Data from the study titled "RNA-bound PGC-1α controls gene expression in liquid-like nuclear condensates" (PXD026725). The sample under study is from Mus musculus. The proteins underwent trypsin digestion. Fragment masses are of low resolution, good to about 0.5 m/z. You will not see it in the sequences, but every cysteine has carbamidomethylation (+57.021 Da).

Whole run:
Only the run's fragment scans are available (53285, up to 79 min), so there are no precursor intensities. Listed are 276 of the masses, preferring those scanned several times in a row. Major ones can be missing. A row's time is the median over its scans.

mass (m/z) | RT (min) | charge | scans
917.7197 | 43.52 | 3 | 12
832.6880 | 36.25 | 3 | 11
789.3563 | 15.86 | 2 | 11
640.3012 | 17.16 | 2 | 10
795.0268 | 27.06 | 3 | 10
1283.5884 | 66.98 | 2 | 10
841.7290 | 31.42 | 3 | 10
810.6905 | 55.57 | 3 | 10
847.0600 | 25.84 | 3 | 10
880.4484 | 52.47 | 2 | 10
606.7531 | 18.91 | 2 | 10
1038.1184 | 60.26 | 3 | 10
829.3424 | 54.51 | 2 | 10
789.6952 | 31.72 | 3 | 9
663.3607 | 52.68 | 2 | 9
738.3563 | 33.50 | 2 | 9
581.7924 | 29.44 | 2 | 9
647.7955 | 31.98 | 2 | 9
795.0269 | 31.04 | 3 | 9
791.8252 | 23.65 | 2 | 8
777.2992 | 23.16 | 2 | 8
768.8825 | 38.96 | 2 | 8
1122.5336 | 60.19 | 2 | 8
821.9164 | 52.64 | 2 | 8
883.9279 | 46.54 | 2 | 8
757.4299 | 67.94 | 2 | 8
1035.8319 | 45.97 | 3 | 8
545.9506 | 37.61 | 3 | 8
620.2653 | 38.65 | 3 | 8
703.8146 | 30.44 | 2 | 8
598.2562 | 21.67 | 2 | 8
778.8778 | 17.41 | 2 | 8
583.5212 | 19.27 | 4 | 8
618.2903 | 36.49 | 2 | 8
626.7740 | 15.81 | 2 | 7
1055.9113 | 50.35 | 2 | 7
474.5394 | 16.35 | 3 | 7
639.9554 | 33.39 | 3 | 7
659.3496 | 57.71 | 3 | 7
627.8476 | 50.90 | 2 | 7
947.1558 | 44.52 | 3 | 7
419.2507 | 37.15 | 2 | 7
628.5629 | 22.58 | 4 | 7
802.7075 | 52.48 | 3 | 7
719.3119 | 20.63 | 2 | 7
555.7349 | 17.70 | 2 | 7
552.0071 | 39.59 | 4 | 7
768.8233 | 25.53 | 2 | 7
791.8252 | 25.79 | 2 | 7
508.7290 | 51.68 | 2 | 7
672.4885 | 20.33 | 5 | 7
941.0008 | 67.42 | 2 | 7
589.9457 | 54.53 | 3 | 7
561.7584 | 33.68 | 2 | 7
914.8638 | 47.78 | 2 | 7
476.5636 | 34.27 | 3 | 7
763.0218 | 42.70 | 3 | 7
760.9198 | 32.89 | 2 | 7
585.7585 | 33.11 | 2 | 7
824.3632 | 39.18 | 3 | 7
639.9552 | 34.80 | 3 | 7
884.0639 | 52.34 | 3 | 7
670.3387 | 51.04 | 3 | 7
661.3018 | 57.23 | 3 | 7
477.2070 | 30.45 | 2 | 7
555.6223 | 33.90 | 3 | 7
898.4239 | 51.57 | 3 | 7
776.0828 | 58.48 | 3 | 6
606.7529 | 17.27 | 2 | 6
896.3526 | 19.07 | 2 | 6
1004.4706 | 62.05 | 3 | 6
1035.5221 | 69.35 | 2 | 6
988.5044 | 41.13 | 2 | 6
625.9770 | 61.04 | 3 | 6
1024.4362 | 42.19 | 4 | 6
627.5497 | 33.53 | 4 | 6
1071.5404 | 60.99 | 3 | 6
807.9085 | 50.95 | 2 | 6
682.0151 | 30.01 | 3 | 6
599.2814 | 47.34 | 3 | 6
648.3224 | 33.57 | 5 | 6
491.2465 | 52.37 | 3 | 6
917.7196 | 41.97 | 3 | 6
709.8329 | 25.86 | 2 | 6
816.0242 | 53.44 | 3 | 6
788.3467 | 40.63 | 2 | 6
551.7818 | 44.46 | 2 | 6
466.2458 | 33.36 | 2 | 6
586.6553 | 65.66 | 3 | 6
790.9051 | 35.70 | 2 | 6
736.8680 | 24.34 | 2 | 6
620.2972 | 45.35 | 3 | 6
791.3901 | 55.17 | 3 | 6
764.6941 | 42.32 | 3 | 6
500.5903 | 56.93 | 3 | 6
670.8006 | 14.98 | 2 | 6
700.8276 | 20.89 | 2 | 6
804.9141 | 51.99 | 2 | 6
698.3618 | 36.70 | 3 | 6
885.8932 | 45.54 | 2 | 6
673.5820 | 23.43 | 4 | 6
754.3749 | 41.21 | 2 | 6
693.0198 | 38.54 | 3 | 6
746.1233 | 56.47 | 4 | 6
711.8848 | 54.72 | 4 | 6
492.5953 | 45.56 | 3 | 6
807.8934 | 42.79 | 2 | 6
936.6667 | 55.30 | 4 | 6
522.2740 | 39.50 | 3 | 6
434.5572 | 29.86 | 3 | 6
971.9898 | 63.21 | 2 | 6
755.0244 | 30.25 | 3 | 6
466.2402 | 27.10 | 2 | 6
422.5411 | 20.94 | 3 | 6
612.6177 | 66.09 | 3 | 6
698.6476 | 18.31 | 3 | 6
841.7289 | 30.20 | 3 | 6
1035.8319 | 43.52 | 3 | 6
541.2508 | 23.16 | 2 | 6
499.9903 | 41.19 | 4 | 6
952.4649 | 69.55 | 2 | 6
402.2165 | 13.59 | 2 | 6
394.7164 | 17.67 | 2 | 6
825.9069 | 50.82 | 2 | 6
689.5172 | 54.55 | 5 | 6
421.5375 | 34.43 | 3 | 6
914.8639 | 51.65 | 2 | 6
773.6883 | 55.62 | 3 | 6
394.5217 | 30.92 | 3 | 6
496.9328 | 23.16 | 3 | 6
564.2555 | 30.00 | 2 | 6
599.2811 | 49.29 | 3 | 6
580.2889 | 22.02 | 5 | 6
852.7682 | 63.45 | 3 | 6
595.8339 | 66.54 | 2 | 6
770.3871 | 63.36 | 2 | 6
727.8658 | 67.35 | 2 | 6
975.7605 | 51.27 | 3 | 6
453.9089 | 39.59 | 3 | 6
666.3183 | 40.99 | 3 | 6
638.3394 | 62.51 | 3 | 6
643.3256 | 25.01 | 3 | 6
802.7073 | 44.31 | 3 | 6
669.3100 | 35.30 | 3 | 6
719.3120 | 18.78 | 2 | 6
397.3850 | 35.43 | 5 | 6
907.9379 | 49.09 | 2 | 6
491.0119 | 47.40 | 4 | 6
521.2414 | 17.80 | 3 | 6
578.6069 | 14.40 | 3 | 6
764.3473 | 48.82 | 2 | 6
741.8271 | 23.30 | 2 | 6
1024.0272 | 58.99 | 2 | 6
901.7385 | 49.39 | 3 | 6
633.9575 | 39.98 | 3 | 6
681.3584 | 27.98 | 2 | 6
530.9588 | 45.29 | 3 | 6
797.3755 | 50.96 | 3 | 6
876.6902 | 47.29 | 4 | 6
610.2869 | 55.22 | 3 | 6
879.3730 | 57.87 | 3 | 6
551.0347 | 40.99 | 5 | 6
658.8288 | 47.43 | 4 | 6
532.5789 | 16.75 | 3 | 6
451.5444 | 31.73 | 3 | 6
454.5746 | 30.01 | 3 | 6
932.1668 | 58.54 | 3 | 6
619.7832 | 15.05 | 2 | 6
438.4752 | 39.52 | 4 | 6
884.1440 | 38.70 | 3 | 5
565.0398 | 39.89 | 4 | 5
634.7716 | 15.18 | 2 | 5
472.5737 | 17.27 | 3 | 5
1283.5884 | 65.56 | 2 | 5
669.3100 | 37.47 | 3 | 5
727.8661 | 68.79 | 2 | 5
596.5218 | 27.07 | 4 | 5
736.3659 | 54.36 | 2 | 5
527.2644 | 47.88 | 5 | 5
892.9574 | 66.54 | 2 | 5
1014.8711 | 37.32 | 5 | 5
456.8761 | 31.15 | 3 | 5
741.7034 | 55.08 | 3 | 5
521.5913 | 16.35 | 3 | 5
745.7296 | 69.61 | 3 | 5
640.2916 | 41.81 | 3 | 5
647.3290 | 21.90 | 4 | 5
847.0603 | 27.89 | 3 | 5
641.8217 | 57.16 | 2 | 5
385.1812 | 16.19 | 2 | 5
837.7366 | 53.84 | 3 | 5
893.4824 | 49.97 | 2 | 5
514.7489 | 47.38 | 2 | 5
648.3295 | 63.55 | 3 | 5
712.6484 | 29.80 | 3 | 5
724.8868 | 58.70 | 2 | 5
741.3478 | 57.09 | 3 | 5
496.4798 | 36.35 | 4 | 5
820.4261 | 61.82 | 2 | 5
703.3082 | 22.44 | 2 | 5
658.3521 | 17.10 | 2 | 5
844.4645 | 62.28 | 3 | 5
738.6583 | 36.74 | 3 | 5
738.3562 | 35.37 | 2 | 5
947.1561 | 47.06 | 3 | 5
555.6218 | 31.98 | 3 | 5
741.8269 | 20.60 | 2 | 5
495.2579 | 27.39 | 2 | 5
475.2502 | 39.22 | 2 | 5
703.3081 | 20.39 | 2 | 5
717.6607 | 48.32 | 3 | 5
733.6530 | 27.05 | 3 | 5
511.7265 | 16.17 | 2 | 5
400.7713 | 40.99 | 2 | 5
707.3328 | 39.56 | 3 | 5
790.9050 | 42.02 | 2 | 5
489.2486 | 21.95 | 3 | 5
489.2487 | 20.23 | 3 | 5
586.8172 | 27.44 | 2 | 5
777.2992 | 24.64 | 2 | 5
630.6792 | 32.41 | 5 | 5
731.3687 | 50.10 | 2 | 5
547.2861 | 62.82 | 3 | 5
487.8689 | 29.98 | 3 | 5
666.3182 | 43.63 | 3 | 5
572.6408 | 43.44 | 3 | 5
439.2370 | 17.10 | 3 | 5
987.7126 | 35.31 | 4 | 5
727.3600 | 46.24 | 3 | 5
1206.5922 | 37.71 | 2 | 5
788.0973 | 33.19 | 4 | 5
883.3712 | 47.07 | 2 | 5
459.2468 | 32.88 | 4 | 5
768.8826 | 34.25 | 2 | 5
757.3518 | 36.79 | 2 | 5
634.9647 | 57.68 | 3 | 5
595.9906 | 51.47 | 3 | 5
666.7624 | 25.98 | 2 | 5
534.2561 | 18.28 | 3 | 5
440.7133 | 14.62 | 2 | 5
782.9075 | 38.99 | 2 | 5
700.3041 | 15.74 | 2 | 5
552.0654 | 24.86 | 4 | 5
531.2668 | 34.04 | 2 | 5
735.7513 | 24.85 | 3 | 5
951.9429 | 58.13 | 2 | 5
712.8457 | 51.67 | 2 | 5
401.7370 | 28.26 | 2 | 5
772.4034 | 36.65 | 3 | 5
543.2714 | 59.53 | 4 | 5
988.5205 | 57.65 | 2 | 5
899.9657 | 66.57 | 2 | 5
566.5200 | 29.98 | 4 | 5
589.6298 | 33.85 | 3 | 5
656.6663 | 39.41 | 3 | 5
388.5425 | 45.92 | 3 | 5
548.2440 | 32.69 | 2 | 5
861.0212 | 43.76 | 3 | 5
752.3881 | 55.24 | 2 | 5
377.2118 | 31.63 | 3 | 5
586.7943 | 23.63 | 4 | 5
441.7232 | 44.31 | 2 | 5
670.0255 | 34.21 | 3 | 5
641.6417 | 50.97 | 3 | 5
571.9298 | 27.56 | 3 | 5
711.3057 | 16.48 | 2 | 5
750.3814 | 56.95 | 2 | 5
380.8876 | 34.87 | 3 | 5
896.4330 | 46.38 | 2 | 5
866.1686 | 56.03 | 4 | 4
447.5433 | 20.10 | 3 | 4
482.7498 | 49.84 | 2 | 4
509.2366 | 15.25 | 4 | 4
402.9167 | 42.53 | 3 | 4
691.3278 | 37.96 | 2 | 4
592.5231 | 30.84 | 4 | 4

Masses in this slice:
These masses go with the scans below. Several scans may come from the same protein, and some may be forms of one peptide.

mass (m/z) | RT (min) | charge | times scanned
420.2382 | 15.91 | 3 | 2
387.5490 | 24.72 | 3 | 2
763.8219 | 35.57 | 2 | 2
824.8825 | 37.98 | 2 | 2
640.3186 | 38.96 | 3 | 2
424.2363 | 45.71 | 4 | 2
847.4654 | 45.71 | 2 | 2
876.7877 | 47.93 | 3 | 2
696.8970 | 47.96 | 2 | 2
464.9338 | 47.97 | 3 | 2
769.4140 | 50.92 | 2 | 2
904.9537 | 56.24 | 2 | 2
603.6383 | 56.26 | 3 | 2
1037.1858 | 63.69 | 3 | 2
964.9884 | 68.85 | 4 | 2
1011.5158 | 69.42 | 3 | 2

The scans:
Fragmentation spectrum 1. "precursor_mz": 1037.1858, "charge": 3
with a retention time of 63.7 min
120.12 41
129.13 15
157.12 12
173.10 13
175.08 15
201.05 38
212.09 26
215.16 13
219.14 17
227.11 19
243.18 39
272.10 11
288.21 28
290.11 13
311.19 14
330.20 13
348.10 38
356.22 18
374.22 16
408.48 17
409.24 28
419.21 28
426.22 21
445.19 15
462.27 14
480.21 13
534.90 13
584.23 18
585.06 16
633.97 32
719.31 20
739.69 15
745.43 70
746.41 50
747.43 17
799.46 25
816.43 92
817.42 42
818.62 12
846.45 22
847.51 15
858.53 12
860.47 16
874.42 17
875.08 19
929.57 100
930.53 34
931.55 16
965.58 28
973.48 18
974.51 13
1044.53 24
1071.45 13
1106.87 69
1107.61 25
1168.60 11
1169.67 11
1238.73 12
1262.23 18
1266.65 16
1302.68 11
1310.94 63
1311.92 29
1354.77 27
ID: AEFAAPPVDAPDRGYVVPNVDLPPLCSSR
Match confidence: 98%
Protein: Exosome complex component RRP43 (Exosc8, Q9D753)
Fragment matches:
| m/z | ion |
|---|---|
| 120.12 | immonium F |
| 157.12 | y1-H2O |
| 173.10 | a2 |
| 175.08 | y1 |
| 201.05 | b2 |
| 330.20 | b3-H2O |
| 348.10 | b3 |
| 419.21 | b4 |
| 462.27 | a5 |
| 719.31 | y6 |
| 799.46 | y7-NH3 |
| 816.43 | y7 |
| 817.42 | y7 M+1 |
| 858.53 | y15++ |
| 874.42 | y24+++ |
| 929.57 | y8 |
| 930.53 | y8 M+1 |
| 1044.53 | y9 |
| 1071.45 | y19++ |
| 1106.87 | y20++ |
| 1262.23 | y23++ |
| 1310.94 | y24++ |
| 1354.77 | y12 |

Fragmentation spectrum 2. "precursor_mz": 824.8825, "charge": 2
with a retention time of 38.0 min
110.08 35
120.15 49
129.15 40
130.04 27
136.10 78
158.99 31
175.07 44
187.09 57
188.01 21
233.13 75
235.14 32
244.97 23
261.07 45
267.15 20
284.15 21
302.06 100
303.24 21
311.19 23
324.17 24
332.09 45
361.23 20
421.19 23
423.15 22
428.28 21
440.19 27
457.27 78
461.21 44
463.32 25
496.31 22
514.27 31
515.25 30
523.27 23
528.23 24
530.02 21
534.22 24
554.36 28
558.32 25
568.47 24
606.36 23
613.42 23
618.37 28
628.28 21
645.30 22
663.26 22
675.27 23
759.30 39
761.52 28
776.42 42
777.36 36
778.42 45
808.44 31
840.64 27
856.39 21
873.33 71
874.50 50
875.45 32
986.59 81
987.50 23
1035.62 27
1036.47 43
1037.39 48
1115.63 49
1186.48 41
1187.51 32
ID: DSPYAEINNSTPANR
Match confidence: 99%
Protein: Multiple epidermal growth factor-like domains protein 10 (Megf10, Q6DIB5)
Fragment matches:
| m/z | ion |
|---|---|
| 136.10 | immonium Y |
| 175.07 | y1 or a2 |
| 440.19 | y4-NH3 |
| 457.27 | y4 |
| 463.32 | b4 |
| 534.22 | b5 |
| 558.32 | y5 |
| 628.28 | y6-NH3 |
| 645.30 | y6 or b6-H2O |
| 663.26 | b6 |
| 675.27 | y12++ |
| 759.30 | y7 |
| 776.42 | b7 |
| 856.39 | y8-NH3 |
| 873.33 | y8 |
| 874.50 | y8 M+1 |
| 986.59 | y9 |
| 987.50 | y9 M+1 |
| 1115.63 | y10 |
| 1186.48 | y11 |
| 1187.51 | y11 M+1 |

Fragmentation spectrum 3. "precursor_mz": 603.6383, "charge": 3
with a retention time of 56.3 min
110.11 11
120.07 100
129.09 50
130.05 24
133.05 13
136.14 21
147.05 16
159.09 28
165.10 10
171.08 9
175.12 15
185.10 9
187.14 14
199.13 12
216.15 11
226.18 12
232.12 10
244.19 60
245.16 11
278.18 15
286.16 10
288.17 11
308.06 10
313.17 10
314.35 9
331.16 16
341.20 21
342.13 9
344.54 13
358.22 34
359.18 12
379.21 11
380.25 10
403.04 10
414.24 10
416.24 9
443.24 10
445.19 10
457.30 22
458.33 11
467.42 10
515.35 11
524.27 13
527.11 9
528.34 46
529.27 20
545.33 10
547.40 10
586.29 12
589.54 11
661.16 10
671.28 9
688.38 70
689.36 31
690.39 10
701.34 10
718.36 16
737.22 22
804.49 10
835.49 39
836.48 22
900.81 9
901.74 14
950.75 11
ID: VSKVTWDSAFCAVNPK
Match confidence: 99%
Protein: Coronin-6 (Coro6, Q920M5)
Fragment matches:
| m/z | ion |
|---|---|
| 120.07 | immonium F |
| 129.09 | y1-H2O |
| 147.05 | y1 |
| 159.09 | immonium W |
| 187.14 | b2 |
| 226.18 | y2-H2O |
| 244.19 | y2 |
| 341.20 | y3-NH3 |
| 358.22 | y3 |
| 414.24 | b4 |
| 457.30 | y4 |
| 515.35 | b5 |
| 528.34 | y5 |
| 529.27 | y5 M+1 |
| 688.38 | y6 |
| 689.36 | y6 M+1 |
| 701.34 | b6 |
| 835.49 | y7 |
| 836.48 | y7 M+1 |

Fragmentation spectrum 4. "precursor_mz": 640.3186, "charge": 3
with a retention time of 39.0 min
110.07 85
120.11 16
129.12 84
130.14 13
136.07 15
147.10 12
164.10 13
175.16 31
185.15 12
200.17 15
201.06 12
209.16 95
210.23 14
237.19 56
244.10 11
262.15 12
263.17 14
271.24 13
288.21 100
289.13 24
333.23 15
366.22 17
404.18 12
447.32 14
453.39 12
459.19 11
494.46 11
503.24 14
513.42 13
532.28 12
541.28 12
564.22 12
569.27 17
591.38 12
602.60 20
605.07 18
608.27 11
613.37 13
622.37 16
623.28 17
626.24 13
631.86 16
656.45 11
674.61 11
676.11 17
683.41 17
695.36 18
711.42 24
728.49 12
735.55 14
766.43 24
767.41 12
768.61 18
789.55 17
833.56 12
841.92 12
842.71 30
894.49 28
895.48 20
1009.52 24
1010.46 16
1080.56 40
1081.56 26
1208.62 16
ID: HVFGQAAKADQAYEDIR
Match confidence: 99%
Protein: Coronin-6 (Coro6, Q920M5)
Fragment matches:
| m/z | ion |
|---|---|
| 110.07 | immonium H |
| 120.11 | immonium F |
| 136.07 | immonium Y |
| 175.16 | y1 |
| 209.16 | a2 |
| 237.19 | b2 |
| 271.24 | y2-NH3 |
| 288.21 | y2 |
| 366.22 | b3-H2O |
| 513.42 | b10++ |
| 532.28 | y4 |
| 569.27 | b5 |
| 605.07 | y10++ |
| 622.37 | b6-H2O |
| 676.11 | y12++ |
| 683.41 | a7 |
| 695.36 | y5 |
| 711.42 | b7 |
| 766.43 | y6 |
| 767.41 | y6 M+1 |
| 768.61 | y14++ |
| 841.92 | y15++ |
| 894.49 | y7 |
| 895.48 | y7 M+1 |
| 1009.52 | y8 |
| 1010.46 | y8 M+1 |
| 1080.56 | y9 |
| 1081.56 | y9 M+1 |
| 1208.62 | y10 |

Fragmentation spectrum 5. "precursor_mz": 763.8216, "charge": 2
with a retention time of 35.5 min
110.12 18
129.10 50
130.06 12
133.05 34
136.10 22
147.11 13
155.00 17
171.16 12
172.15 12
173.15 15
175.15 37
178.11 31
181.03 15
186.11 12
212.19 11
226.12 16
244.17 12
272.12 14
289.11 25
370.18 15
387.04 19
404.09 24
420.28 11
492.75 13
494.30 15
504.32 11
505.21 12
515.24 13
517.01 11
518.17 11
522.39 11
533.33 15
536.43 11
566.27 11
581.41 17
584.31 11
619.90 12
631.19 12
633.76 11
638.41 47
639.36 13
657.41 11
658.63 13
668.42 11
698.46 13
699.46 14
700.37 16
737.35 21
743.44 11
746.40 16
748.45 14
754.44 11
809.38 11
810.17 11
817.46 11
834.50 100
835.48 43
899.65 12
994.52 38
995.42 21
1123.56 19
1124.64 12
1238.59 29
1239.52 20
ID: CQDECPVGSYGVR
Match confidence: 99%
Protein: Multiple epidermal growth factor-like domains protein 10 (Megf10, Q6DIB5)
Fragment matches:
| m/z | ion |
|---|---|
| 133.05 | a1 |
| 136.10 | immonium Y |
| 175.15 | y1 |
| 272.12 | b2-NH3 |
| 289.11 | b2 |
| 387.04 | b3-NH3 |
| 404.09 | b3 |
| 494.30 | y4 |
| 505.21 | a4 |
| 515.24 | b4-H2O |
| 533.33 | b4 |
| 581.41 | y5 |
| 619.90 | y11++ |
| 638.41 | y6 |
| 639.36 | y6 M+1 |
| 737.35 | y7 |
| 817.46 | y8-NH3 |
| 834.50 | y8 |
| 835.48 | y8 M+1 |
| 994.52 | y9 |
| 995.42 | y9 M+1 |
| 1123.56 | y10 |
| 1124.64 | y10 M+1 |
| 1238.59 | y11 |
| 1239.52 | y11 M+1 |

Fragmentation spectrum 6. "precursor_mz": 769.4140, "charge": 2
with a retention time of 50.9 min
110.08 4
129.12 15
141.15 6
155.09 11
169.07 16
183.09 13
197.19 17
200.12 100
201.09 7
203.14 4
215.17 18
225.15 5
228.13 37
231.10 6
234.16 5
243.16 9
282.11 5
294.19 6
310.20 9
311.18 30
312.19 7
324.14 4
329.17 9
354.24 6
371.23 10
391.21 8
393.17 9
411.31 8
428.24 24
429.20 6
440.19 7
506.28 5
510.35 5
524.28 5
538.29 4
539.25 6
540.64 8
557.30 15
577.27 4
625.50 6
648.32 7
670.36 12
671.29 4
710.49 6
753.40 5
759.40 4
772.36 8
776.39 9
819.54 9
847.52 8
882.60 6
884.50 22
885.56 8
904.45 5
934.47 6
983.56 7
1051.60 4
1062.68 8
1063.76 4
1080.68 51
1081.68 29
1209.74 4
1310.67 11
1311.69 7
ID: NITEPVITLEGHSK
Match confidence: 99%
Protein: Coronin-6 (Coro6, Q920M5)
Fragment matches:
| m/z | ion |
|---|---|
| 110.08 | immonium H |
| 129.12 | y1-H2O |
| 200.12 | a2 |
| 228.13 | b2 |
| 234.16 | y2 |
| 311.18 | b3-H2O |
| 329.17 | b3 |
| 354.24 | y3-NH3 |
| 371.23 | y3 |
| 411.31 | y4-NH3 |
| 428.24 | y4 |
| 429.20 | y4 M+1 |
| 440.19 | b4-H2O |
| 538.29 | b5-NH3 |
| 539.25 | y5-H2O |
| 557.30 | y5 |
| 670.36 | y6 |
| 671.29 | y6 M+1 |
| 753.40 | y7-H2O |
| 884.50 | y8 |
| 885.56 | y8 M+1 |
| 983.56 | y9 |
| 1062.68 | y10-H2O |
| 1063.76 | y10-H2O M+1 |
| 1080.68 | y10 |
| 1081.68 | y10 M+1 |
| 1209.74 | y11 |
| 1310.67 | y12 |
| 1311.69 | y12 M+1 |

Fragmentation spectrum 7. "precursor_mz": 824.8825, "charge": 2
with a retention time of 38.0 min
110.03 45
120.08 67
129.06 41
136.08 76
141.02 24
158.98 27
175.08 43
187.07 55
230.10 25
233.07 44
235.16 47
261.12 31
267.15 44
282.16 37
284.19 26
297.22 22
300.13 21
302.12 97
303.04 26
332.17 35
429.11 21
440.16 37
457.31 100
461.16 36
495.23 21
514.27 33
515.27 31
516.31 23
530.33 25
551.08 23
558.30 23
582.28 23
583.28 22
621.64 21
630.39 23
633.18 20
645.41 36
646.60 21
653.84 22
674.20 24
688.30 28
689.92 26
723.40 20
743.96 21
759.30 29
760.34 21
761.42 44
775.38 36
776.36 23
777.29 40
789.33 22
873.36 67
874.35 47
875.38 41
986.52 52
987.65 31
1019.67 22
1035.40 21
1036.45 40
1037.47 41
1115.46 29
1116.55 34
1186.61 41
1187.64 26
The same precursor as scan 2 and at about the same time. Shared peaks include that scan's y4, y5, y7, y8, y9, y10 and y11.
ID: DSPYAEINNSTPANR
Match confidence: 99%
Protein: Multiple epidermal growth factor-like domains protein 10 (Megf10, Q6DIB5)
Fragment matches:
| m/z | ion |
|---|---|
| 136.08 | immonium Y |
| 175.08 | a2 or y1 |
| 282.16 | b3-H2O |
| 300.13 | b3 |
| 457.31 | y4 |
| 558.30 | y5 |
| 645.41 | y6 |
| 759.30 | y7 |
| 873.36 | y8 |
| 874.35 | y8 M+1 |
| 986.52 | y9 |
| 987.65 | y9 M+1 |
| 1115.46 | y10 |
| 1186.61 | y11 |
| 1187.64 | y11 M+1 |

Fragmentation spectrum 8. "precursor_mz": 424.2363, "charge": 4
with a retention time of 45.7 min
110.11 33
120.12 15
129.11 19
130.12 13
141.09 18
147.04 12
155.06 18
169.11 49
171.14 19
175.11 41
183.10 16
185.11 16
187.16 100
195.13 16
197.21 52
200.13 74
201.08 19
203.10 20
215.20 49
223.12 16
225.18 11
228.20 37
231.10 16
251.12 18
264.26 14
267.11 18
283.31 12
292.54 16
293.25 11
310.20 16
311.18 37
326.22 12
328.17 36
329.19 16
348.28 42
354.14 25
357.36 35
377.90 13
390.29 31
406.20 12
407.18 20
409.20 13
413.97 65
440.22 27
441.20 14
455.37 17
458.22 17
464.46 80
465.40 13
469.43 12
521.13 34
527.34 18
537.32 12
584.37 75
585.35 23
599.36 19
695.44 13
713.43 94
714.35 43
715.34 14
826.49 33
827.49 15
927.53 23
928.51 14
Against scan 6, the neutral mass is about 156.10 Da heavier. The peaks in common include scan 6's b2. Shifted by that mass: that scan's y2 to 390.29 (y3 here), y3 to 527.34 (y4 here), y4 to 584.37 (y5 here), y5 to 713.43 (y6 here), y6 to 826.49 (y7 here).
ID: NITEPVITLEGHSKR
Match confidence: 99%
Protein: Coronin-6 (Coro6, Q920M5)
Fragment matches:
| m/z | ion |
|---|---|
| 110.11 | immonium H |
| 175.11 | y1 |
| 200.13 | a2 |
| 228.20 | b2 |
| 264.26 | y4++ |
| 310.20 | y8+++ |
| 311.18 | b3-H2O |
| 357.36 | y6++ |
| 390.29 | y3 |
| 413.97 | y7++ |
| 440.22 | b4-H2O |
| 458.22 | b4 |
| 464.46 | y8++ |
| 521.13 | y9++ |
| 527.34 | y4 |
| 537.32 | b5-H2O |
| 584.37 | y5 |
| 585.35 | y5 M+1 |
| 695.44 | y6-H2O |
| 713.43 | y6 |
| 714.35 | y6 M+1 |
| 826.49 | y7 |
| 827.49 | y7 M+1 |
| 927.53 | y8 |
| 928.51 | y8 M+1 |

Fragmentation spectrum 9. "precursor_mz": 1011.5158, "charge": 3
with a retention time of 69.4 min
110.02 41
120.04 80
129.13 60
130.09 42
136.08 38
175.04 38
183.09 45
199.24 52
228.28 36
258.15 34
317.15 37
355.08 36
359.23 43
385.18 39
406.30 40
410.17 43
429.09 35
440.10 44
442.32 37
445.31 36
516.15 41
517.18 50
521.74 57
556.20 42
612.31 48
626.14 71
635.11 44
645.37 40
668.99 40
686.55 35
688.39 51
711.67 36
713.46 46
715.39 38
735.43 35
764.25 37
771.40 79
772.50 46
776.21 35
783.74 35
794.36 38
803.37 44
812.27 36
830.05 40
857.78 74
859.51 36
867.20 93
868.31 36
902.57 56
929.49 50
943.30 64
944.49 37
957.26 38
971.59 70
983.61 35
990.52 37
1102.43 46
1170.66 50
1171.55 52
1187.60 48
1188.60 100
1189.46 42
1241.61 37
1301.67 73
ID: FRTGPPGEEAQVTSQFIADVVDNSQVIK
Match confidence: 90%
Protein: Exosome complex component RRP43 (Exosc8, Q9D753)
Fragment matches:
| m/z | ion |
|---|---|
| 120.04 | immonium F |
| 129.13 | y1-H2O |
| 359.23 | y3 |
| 688.39 | y6 |
| 713.46 | b7 |
| 803.37 | y7 |
| 867.20 | b16++ |
| 902.57 | y8 |
| 971.59 | b9 |
| 1170.66 | b11 |
| 1187.60 | y11 |

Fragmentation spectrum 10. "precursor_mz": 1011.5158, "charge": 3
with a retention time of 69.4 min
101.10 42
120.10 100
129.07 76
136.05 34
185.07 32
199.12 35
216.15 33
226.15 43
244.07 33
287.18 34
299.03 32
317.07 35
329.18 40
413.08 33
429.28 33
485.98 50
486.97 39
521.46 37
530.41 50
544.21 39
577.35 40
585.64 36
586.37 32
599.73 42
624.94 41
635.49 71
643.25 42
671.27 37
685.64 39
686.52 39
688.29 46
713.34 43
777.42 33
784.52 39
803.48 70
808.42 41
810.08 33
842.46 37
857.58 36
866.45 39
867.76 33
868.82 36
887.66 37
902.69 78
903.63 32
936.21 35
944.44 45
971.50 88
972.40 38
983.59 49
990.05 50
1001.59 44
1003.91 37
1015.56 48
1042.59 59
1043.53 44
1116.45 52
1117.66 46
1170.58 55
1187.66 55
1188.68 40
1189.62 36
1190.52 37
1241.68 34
Same precursor as scan 9 and at about the same time. Shared peaks include that scan's b7, b9, b11, y6, y7 and y11.
ID: FRTGPPGEEAQVTSQFIADVVDNSQVIK
Match confidence: 99%
Protein: Exosome complex component RRP43 (Exosc8, Q9D753)
Fragment matches:
| m/z | ion |
|---|---|
| 120.10 | immonium F |
| 635.49 | b12++ |
| 688.29 | y6 |
| 713.34 | b7 |
| 803.48 | y7 |
| 842.46 | b8 |
| 971.50 | b9 |
| 972.40 | b9 M+1 |
| 1001.59 | y9 |
| 1042.59 | b10 |
| 1043.53 | b10 M+1 |
| 1170.58 | b11 |
| 1187.66 | y11 |
| 1188.68 | y11 M+1 |

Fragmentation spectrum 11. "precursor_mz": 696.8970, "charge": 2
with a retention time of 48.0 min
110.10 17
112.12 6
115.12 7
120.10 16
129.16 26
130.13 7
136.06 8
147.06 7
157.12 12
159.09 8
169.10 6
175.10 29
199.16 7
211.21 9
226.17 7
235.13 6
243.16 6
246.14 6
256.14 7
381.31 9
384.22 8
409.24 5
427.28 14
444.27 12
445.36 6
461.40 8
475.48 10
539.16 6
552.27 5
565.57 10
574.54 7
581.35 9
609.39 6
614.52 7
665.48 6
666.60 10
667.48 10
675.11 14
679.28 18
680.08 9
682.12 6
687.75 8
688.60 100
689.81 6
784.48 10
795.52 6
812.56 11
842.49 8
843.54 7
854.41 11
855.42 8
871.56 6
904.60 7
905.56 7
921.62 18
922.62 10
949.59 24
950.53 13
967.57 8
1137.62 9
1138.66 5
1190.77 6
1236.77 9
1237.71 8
ID: RVGILSWHPTAR
Match confidence: 99%
Protein: Coronin-6 (Coro6, Q920M5)
Fragment matches:
| m/z | ion |
|---|---|
| 110.10 | immonium H |
| 129.16 | a1 |
| 157.12 | y1-H2O |
| 159.09 | immonium W |
| 175.10 | y1 |
| 246.14 | y2 |
| 256.14 | b2 |
| 384.22 | y6++ |
| 409.24 | b4-NH3 |
| 427.28 | y4-NH3 |
| 444.27 | y4 |
| 475.48 | b8++ or y8-H2O++ |
| 581.35 | y5 |
| 609.39 | b6-NH3 |
| 784.48 | a7 |
| 795.52 | b7-NH3 |
| 812.56 | b7 |
| 854.41 | y7 |
| 949.59 | b8 |
| 967.57 | y8 |
| 1137.62 | y10 |
| 1138.66 | y10 M+1 |
| 1190.77 | a11 |
| 1236.77 | y11 |
| 1237.71 | y11 M+1 |

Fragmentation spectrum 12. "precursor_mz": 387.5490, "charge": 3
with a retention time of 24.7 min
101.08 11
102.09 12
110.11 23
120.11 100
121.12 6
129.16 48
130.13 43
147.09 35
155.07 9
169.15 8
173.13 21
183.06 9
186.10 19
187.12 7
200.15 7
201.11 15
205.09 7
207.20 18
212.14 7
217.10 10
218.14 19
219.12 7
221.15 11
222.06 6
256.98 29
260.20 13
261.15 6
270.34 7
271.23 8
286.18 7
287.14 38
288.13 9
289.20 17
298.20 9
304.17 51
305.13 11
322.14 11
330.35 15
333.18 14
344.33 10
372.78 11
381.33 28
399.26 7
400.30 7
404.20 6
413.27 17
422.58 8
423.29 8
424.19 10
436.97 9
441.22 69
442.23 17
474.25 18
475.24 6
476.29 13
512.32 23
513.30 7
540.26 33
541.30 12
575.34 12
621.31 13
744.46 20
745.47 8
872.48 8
ID: FRHVFGQAAK
Match confidence: 98%
Protein: Coronin-6 (Coro6, Q920M5)
Fragment matches:
| m/z | ion |
|---|---|
| 110.11 | immonium H |
| 120.11 | immonium F |
| 129.16 | y1-H2O |
| 147.09 | y1 |
| 200.15 | y2-H2O |
| 201.11 | y2-NH3 |
| 218.14 | y2 |
| 221.15 | b3++ |
| 286.18 | b2-H2O |
| 289.20 | y3 |
| 304.17 | b2 |
| 344.33 | b5++ |
| 372.78 | b6++ |
| 399.26 | y4-H2O |
| 400.30 | y4-NH3 |
| 413.27 | a3 |
| 423.29 | b3-H2O |
| 424.19 | b3-NH3 |
| 436.97 | b7++ |
| 441.22 | b3 |
| 442.23 | b3 M+1 |
| 474.25 | y5 |
| 475.24 | y5 M+1 |
| 512.32 | a4 |
| 540.26 | b4 |
| 541.30 | b4 M+1 |
| 621.31 | y6 |
| 744.46 | b6 |
| 745.47 | b6 M+1 |
| 872.48 | b7 |

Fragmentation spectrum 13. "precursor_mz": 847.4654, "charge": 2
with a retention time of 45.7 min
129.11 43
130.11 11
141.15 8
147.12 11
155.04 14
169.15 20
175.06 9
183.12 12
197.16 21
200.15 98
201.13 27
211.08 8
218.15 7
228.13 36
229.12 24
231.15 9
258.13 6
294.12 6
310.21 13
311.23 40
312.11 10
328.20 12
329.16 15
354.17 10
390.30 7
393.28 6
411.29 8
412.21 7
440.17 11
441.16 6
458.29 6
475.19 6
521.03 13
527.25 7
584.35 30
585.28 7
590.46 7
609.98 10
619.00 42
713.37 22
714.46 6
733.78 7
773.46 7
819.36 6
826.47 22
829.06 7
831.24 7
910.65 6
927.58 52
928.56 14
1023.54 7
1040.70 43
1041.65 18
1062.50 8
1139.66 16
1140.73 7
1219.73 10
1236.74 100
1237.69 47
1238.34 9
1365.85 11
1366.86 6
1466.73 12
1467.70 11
Same neutral mass as scan 8, in a different charge state and at about the same time. The peaks in common include that scan's b4, y1, y3, y5, y6, y7, y8 and y9++.
ID: NITEPVITLEGHSKR
Match confidence: 99%
Protein: Coronin-6 (Coro6, Q920M5)
Fragment matches:
| m/z | ion |
|---|---|
| 175.06 | y1 |
| 200.15 | a2 |
| 211.08 | b2-NH3 |
| 228.13 | b2 |
| 311.23 | b3-H2O |
| 329.16 | b3 |
| 390.30 | y3 |
| 440.17 | b4-H2O |
| 458.29 | b4 |
| 521.03 | y9++ |
| 584.35 | y5 |
| 585.28 | y5 M+1 |
| 609.98 | y11-H2O++ |
| 619.00 | y11++ |
| 713.37 | y6 |
| 714.46 | y6 M+1 |
| 733.78 | y13++ |
| 826.47 | y7 |
| 927.58 | y8 |
| 928.56 | y8 M+1 |
| 1023.54 | y9-NH3 |
| 1040.70 | y9 |
| 1041.65 | y9 M+1 |
| 1139.66 | y10 |
| 1140.73 | y10 M+1 |
| 1219.73 | y11-NH3 |
| 1236.74 | y11 |
| 1237.69 | y11 M+1 |
| 1365.85 | y12 |
| 1366.86 | y12 M+1 |
| 1466.73 | y13 |
| 1467.70 | y13 M+1 |

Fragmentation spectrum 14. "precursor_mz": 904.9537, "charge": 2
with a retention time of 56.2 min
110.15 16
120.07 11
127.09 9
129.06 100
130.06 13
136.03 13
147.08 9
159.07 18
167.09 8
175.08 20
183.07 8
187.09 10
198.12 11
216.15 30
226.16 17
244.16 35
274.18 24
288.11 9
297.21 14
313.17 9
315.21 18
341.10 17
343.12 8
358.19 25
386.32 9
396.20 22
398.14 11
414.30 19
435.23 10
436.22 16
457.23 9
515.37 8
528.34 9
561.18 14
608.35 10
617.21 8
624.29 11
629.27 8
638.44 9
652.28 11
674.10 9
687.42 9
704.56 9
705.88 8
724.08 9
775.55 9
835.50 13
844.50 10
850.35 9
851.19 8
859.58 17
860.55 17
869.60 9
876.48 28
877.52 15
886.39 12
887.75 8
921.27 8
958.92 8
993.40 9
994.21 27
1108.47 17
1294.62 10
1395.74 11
Same neutral mass as scan 3, at another charge and at about the same time. The peaks in common include scan 3's b4, b5, y1, y2, y3, y4, y5 and y7.
ID: VSKVTWDSAFCAVNPK
Match confidence: 99%
Protein: Coronin-6 (Coro6, Q920M5)
Fragment matches:
| m/z | ion |
|---|---|
| 120.07 | immonium F |
| 129.06 | y1-H2O |
| 147.08 | y1 |
| 187.09 | b2 |
| 226.16 | y2-H2O |
| 244.16 | y2 |
| 297.21 | b3-H2O |
| 315.21 | b3 |
| 358.19 | y3 |
| 386.32 | a4 |
| 396.20 | b4-H2O |
| 414.30 | b4 |
| 457.23 | y4 |
| 515.37 | b5 |
| 528.34 | y5 |
| 835.50 | y7 |
| 886.39 | b8-NH3 |
| 993.40 | y9 |
| 1108.47 | y10 |
| 1294.62 | y11 |
| 1395.74 | y12 |

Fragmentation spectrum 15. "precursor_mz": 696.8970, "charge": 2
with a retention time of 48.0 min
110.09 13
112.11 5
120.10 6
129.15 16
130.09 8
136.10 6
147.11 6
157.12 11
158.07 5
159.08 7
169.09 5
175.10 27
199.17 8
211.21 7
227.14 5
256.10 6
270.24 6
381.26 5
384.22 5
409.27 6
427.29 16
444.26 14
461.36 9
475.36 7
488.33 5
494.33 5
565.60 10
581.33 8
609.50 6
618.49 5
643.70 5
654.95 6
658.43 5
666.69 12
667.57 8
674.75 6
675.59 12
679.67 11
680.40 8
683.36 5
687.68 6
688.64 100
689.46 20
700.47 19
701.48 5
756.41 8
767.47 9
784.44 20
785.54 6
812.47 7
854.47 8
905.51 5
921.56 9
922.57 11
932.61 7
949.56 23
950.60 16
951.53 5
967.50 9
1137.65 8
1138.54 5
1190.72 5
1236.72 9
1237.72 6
The same precursor as scan 11 and at about the same time. Shared peaks include scan 11's y1, y4, y5, y6++, y7, y8, y10 and y11.
ID: RVGILSWHPTAR
Match confidence: 99%
Protein: Coronin-6 (Coro6, Q920M5)
Fragment matches:
| m/z | ion |
|---|---|
| 110.09 | immonium H |
| 129.15 | a1 |
| 157.12 | y1-H2O |
| 159.08 | immonium W |
| 175.10 | y1 |
| 256.10 | b2 |
| 384.22 | y6++ |
| 409.27 | b4-NH3 |
| 427.29 | y4-NH3 |
| 444.26 | y4 |
| 581.33 | y5 |
| 609.50 | b6-NH3 |
| 767.47 | y6 |
| 812.47 | b7 |
| 854.47 | y7 |
| 921.56 | a8 |
| 932.61 | b8-NH3 |
| 949.56 | b8 |
| 950.60 | b8 M+1 |
| 967.50 | y8 |
| 1137.65 | y10 |
| 1138.54 | y10 M+1 |
| 1190.72 | a11 |
| 1236.72 | y11 |
| 1237.72 | y11 M+1 |

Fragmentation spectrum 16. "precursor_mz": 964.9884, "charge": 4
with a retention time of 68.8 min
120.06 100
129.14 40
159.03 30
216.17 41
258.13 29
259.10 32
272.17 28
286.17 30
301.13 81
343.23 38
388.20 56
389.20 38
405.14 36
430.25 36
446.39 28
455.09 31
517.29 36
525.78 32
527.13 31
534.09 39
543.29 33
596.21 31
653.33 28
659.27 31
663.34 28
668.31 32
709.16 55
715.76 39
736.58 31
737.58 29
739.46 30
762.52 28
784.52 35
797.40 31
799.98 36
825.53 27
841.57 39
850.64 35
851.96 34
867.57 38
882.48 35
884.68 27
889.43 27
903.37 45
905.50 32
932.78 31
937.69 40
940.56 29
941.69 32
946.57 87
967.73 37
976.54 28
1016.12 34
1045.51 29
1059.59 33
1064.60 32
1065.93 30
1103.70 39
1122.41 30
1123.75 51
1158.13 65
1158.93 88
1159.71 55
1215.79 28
ID: TGPPGEEAQVTSQFIADVVDNSQVIKKEDLCISPGK
Match confidence: 90%
Protein: Exosome complex component RRP43 (Exosc8, Q9D753)
Fragment matches:
| m/z | ion |
|---|---|
| 120.06 | immonium F |
| 159.03 | b2 |
| 301.13 | y3 |
| 388.20 | y4 |
| 668.31 | b7 |
| 739.46 | b8 |
| 867.57 | b9 |
| 889.43 | y8 |
| 1122.41 | b22++ or y20++ |
| 1158.13 | y21++ |

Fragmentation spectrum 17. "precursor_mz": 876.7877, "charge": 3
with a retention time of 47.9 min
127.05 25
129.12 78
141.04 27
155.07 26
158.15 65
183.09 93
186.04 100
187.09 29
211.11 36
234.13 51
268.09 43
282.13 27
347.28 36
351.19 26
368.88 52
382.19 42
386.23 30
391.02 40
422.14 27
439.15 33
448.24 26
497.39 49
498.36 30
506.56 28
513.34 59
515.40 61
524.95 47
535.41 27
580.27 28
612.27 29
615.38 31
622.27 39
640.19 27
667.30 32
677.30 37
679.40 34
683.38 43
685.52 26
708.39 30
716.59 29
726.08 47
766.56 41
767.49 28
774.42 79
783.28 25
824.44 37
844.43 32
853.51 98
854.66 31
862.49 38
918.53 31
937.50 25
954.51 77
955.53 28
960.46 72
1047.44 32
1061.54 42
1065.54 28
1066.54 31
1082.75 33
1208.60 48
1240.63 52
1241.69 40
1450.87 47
ID: NAGKGPTGPPSTLPLGTQTSSGSSTLSK
Match confidence: 99%
Protein: Arf-GAP with SH3 domain, ANK repeat and PH domain-containing protein 1 (Asap1, Q9QWY8)
Fragment matches:
| m/z | ion |
|---|---|
| 129.12 | y1-H2O |
| 158.15 | a2 |
| 186.04 | b2 |
| 234.13 | y2 |
| 347.28 | y3 |
| 391.02 | b9++ |
| 448.24 | y4 |
| 535.41 | y5 |
| 622.27 | y6 |
| 677.30 | y14++ |
| 679.40 | y7 |
| 683.38 | b8 |
| 726.08 | y15++ |
| 766.56 | y8 |
| 853.51 | y9 |
| 854.66 | y9 M+1 |
| 937.50 | y10-NH3 |
| 954.51 | y10 |
| 955.53 | y10 M+1 |
| 1065.54 | b12 |
| 1082.75 | y11 |
| 1240.63 | y13 |
| 1450.87 | y15 |

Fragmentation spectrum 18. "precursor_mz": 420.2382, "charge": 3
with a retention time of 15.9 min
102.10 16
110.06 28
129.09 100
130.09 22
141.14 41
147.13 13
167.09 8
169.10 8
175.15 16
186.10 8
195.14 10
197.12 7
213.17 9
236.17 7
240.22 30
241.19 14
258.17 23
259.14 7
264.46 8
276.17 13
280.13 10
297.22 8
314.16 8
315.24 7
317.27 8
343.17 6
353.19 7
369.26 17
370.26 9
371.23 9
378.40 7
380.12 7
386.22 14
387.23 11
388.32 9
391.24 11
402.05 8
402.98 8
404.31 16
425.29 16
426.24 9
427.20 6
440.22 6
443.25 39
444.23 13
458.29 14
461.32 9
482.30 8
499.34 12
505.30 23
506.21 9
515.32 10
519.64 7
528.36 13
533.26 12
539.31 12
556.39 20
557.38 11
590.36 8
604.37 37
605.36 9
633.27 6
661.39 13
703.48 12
ID: KEQLGAVKEEK
Match confidence: 95%
Protein: Rho GTPase-activating protein 10 (Arhgap10, Q6Y5D8)
Fragment matches:
| m/z | ion |
|---|---|
| 129.09 | y1-H2O |
| 147.13 | y1 |
| 240.22 | b2-H2O |
| 258.17 | b2 |
| 276.17 | y2 |
| 314.16 | b6++ |
| 343.17 | y6-H2O++ |
| 386.22 | b3 |
| 482.30 | b4-NH3 |
| 499.34 | b4 |
| 515.32 | y4-H2O |
| 533.26 | y4 |
| 556.39 | b5 |
| 703.48 | y6 |

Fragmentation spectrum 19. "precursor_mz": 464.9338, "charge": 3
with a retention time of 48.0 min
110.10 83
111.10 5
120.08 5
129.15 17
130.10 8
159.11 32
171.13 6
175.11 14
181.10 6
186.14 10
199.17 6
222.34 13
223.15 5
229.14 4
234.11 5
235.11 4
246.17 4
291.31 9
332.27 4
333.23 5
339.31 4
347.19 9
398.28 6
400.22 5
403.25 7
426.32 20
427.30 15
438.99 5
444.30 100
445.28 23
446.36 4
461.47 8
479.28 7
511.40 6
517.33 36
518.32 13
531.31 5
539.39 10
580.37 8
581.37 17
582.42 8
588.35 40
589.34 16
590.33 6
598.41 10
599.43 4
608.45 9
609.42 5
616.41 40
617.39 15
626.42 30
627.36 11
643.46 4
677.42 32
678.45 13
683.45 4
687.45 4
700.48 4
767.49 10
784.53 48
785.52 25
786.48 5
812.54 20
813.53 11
The same neutral mass as scan 11, at another charge and at about the same time. Recurring here: scan 11's b7, y1, y2, y4 and y5.
ID: RVGILSWHPTAR
Match confidence: 99%
Protein: Coronin-6 (Coro6, Q920M5)
Fragment matches:
| m/z | ion |
|---|---|
| 110.10 | immonium H |
| 129.15 | a1 |
| 159.11 | immonium W |
| 175.11 | y1 |
| 229.14 | y2-NH3 |
| 246.17 | y2 |
| 291.31 | y5++ |
| 347.19 | y3 |
| 426.32 | b4 |
| 444.30 | y4 |
| 445.28 | y4 M+1 |
| 511.40 | a5 |
| 539.39 | b5 |
| 581.37 | y5 |
| 582.42 | y5 M+1 |
| 608.45 | b6-H2O |
| 626.42 | b6 |
| 627.36 | b6 M+1 |
| 767.49 | y6 |
| 812.54 | b7 |
| 813.53 | b7 M+1 |

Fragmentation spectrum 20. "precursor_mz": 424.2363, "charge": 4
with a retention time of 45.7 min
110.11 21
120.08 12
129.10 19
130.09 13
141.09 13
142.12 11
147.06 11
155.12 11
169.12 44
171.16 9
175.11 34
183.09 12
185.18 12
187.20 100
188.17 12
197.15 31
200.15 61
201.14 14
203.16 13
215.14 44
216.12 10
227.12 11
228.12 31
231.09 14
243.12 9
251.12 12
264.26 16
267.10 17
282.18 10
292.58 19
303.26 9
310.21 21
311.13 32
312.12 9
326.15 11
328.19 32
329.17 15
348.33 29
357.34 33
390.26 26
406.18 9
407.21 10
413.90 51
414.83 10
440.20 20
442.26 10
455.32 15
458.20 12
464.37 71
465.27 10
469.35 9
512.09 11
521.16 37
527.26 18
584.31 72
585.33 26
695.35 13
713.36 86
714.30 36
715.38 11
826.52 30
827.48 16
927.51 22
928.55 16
Same precursor as scan 8 and at about the same time. The peaks in common include that scan's y5, y6, y6++, y7, y7++, y8, y8++ and y9++.
ID: NITEPVITLEGHSKR
Match confidence: 99%
Protein: Coronin-6 (Coro6, Q920M5)
Fragment matches:
| m/z | ion |
|---|---|
| 110.11 | immonium H |
| 175.11 | y1 |
| 200.15 | a2 |
| 228.12 | b2 |
| 264.26 | y4++ |
| 303.26 | y2 |
| 311.13 | b3-H2O |
| 357.34 | y6++ |
| 390.26 | y3 |
| 413.90 | y7++ |
| 440.20 | b4-H2O |
| 458.20 | b4 |
| 464.37 | y8++ |
| 521.16 | y9++ |
| 527.26 | y4 |
| 584.31 | y5 |
| 585.33 | y5 M+1 |
| 695.35 | y6-H2O |
| 713.36 | y6 |
| 714.30 | y6 M+1 |
| 826.52 | y7 |
| 827.48 | y7 M+1 |
| 927.51 | y8 |
| 928.55 | y8 M+1 |

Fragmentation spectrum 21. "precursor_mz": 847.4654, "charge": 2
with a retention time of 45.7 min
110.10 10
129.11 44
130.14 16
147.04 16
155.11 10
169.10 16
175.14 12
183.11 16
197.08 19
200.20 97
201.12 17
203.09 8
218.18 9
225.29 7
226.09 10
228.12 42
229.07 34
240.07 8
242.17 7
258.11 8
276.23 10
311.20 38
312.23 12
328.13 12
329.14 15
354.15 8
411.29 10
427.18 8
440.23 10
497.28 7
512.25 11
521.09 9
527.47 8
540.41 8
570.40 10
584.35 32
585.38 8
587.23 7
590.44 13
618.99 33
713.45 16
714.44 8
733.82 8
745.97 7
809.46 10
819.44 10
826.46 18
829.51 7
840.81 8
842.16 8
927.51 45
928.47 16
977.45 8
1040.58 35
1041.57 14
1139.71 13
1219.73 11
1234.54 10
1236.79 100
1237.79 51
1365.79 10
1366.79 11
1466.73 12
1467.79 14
The same precursor as scan 13 and at about the same time. Recurring here: scan 13's y9, y9++, y10, y11, y11++, y12, y13 and y13++.
ID: NITEPVITLEGHSKR
Match confidence: 99%
Protein: Coronin-6 (Coro6, Q920M5)
Fragment matches:
| m/z | ion |
|---|---|
| 110.10 | immonium H |
| 175.14 | y1 |
| 200.20 | a2 |
| 228.12 | b2 |
| 311.20 | b3-H2O |
| 329.14 | b3 |
| 440.23 | b4-H2O |
| 521.09 | y9++ |
| 570.40 | y10++ |
| 584.35 | y5 |
| 585.38 | y5 M+1 |
| 618.99 | y11++ |
| 713.45 | y6 |
| 714.44 | y6 M+1 |
| 733.82 | y13++ |
| 809.46 | y7-NH3 |
| 826.46 | y7 |
| 927.51 | y8 |
| 928.47 | y8 M+1 |
| 1040.58 | y9 |
| 1041.57 | y9 M+1 |
| 1139.71 | y10 |
| 1219.73 | y11-NH3 |
| 1236.79 | y11 |
| 1237.79 | y11 M+1 |
| 1365.79 | y12 |
| 1466.73 | y13 |
| 1467.79 | y13 M+1 |

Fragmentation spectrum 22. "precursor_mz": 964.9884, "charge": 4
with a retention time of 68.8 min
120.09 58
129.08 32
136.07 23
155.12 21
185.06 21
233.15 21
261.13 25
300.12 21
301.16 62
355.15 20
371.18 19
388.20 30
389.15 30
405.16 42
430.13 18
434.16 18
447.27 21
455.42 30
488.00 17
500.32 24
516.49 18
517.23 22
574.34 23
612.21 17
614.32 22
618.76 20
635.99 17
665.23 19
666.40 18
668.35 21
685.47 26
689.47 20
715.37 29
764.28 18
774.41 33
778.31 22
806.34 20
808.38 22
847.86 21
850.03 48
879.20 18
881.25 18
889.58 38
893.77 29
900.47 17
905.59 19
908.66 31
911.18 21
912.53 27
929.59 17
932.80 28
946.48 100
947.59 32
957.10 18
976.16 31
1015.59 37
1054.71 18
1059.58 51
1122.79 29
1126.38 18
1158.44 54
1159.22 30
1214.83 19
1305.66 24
The same precursor as scan 16 and at about the same time. Recurring here: scan 16's b7, y3, y4, y8 and y21++.
ID: TGPPGEEAQVTSQFIADVVDNSQVIKKEDLCISPGK
Match confidence: 90%
Protein: Exosome complex component RRP43 (Exosc8, Q9D753)
Fragment matches:
| m/z | ion |
|---|---|
| 120.09 | immonium F |
| 129.08 | y1-H2O |
| 301.16 | y3 |
| 371.18 | y4-NH3 |
| 388.20 | y4 |
| 668.35 | b7 |
| 774.41 | y7 |
| 889.58 | y8 |
| 905.59 | b18-H2O++ |
| 908.66 | y16++ |
| 1015.59 | y18++ |
| 1122.79 | y20++ |
| 1158.44 | y21++ |
| 1214.83 | y22++ |

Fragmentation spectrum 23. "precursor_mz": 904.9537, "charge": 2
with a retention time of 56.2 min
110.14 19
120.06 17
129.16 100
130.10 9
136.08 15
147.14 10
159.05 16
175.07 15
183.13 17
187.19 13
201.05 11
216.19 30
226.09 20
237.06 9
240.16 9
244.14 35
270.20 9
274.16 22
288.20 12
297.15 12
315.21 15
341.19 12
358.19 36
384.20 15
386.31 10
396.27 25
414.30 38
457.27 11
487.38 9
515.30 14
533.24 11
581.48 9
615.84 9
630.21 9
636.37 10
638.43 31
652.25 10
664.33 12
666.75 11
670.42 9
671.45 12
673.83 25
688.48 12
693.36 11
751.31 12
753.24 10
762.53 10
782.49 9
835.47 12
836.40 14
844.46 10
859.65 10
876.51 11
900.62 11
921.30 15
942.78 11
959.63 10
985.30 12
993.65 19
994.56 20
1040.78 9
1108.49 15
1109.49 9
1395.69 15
Same precursor as scan 14 and at about the same time. The peaks in common include that scan's b5, y1, y2, y3, y4, y7, y10 and y12.
ID: VSKVTWDSAFCAVNPK
Match confidence: 99%
Protein: Coronin-6 (Coro6, Q920M5)
Fragment matches:
| m/z | ion |
|---|---|
| 120.06 | immonium F |
| 129.16 | y1-H2O |
| 147.14 | y1 |
| 159.05 | immonium W |
| 187.19 | b2 |
| 226.09 | y2-H2O |
| 244.14 | y2 |
| 297.15 | b3-H2O |
| 315.21 | b3 |
| 341.19 | y3-NH3 |
| 358.19 | y3 |
| 386.31 | a4 |
| 396.27 | b4-H2O |
| 414.30 | b4 |
| 457.27 | y4 |
| 487.38 | a5 |
| 515.30 | b5 |
| 670.42 | y6-H2O |
| 688.48 | y6 |
| 835.47 | y7 |
| 1108.49 | y10 |
| 1109.49 | y10 M+1 |
| 1395.69 | y12 |

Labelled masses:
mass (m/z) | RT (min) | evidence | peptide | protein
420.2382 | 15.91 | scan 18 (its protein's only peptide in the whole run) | KEQLGAVKEEK | Arhgap10 (rests on one peptide)
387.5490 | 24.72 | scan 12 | FRHVFGQAAK | Coro6
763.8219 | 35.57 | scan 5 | CQDECPVGSYGVR | Megf10
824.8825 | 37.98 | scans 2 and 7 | DSPYAEINNSTPANR | Megf10
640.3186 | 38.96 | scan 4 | HVFGQAAKADQAYEDIR | Coro6
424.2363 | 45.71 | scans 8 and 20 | NITEPVITLEGHSKR | Coro6
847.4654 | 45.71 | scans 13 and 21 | NITEPVITLEGHSKR | Coro6
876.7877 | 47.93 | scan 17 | NAGKGPTGPPSTLPLGTQTSSGSSTLSK | Asap1
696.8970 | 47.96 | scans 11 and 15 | RVGILSWHPTAR | Coro6
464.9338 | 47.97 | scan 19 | RVGILSWHPTAR | Coro6
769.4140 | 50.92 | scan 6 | NITEPVITLEGHSK | Coro6
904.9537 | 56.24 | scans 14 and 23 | VSKVTWDSAFCAVNPK | Coro6
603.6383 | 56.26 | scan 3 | VSKVTWDSAFCAVNPK | Coro6
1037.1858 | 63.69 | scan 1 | AEFAAPPVDAPDRGYVVPNVDLPPLCSSR | Exosc8
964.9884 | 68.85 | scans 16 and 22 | TGPPGEEAQVTSQFIADVVDNSQVIKKEDLCISPGK | Exosc8
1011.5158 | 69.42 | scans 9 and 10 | FRTGPPGEEAQVTSQFIADVVDNSQVIK | Exosc8

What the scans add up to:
- Scans 1, 9, 10, 16 and 22: 3 peptides of Exosome complex component RRP43 (Exosc8, Q9D753). These scans cover residues 64-130 of its 276 residues.
- Scans 2, 5 and 7: 2 peptides of Multiple epidermal growth factor-like domains protein 10 (Megf10, Q6DIB5). These scans cover residues 307-319 and 1058-1072 of its 1147 residues.
- Scans 3, 4, 6, 8, 11, 12, 13, 14, 15, 19, 20, 21 and 23: 6 peptides of Coronin-6 (Coro6, Q920M5). These scans cover residues 11-45 and 119-144 of its 471 residues.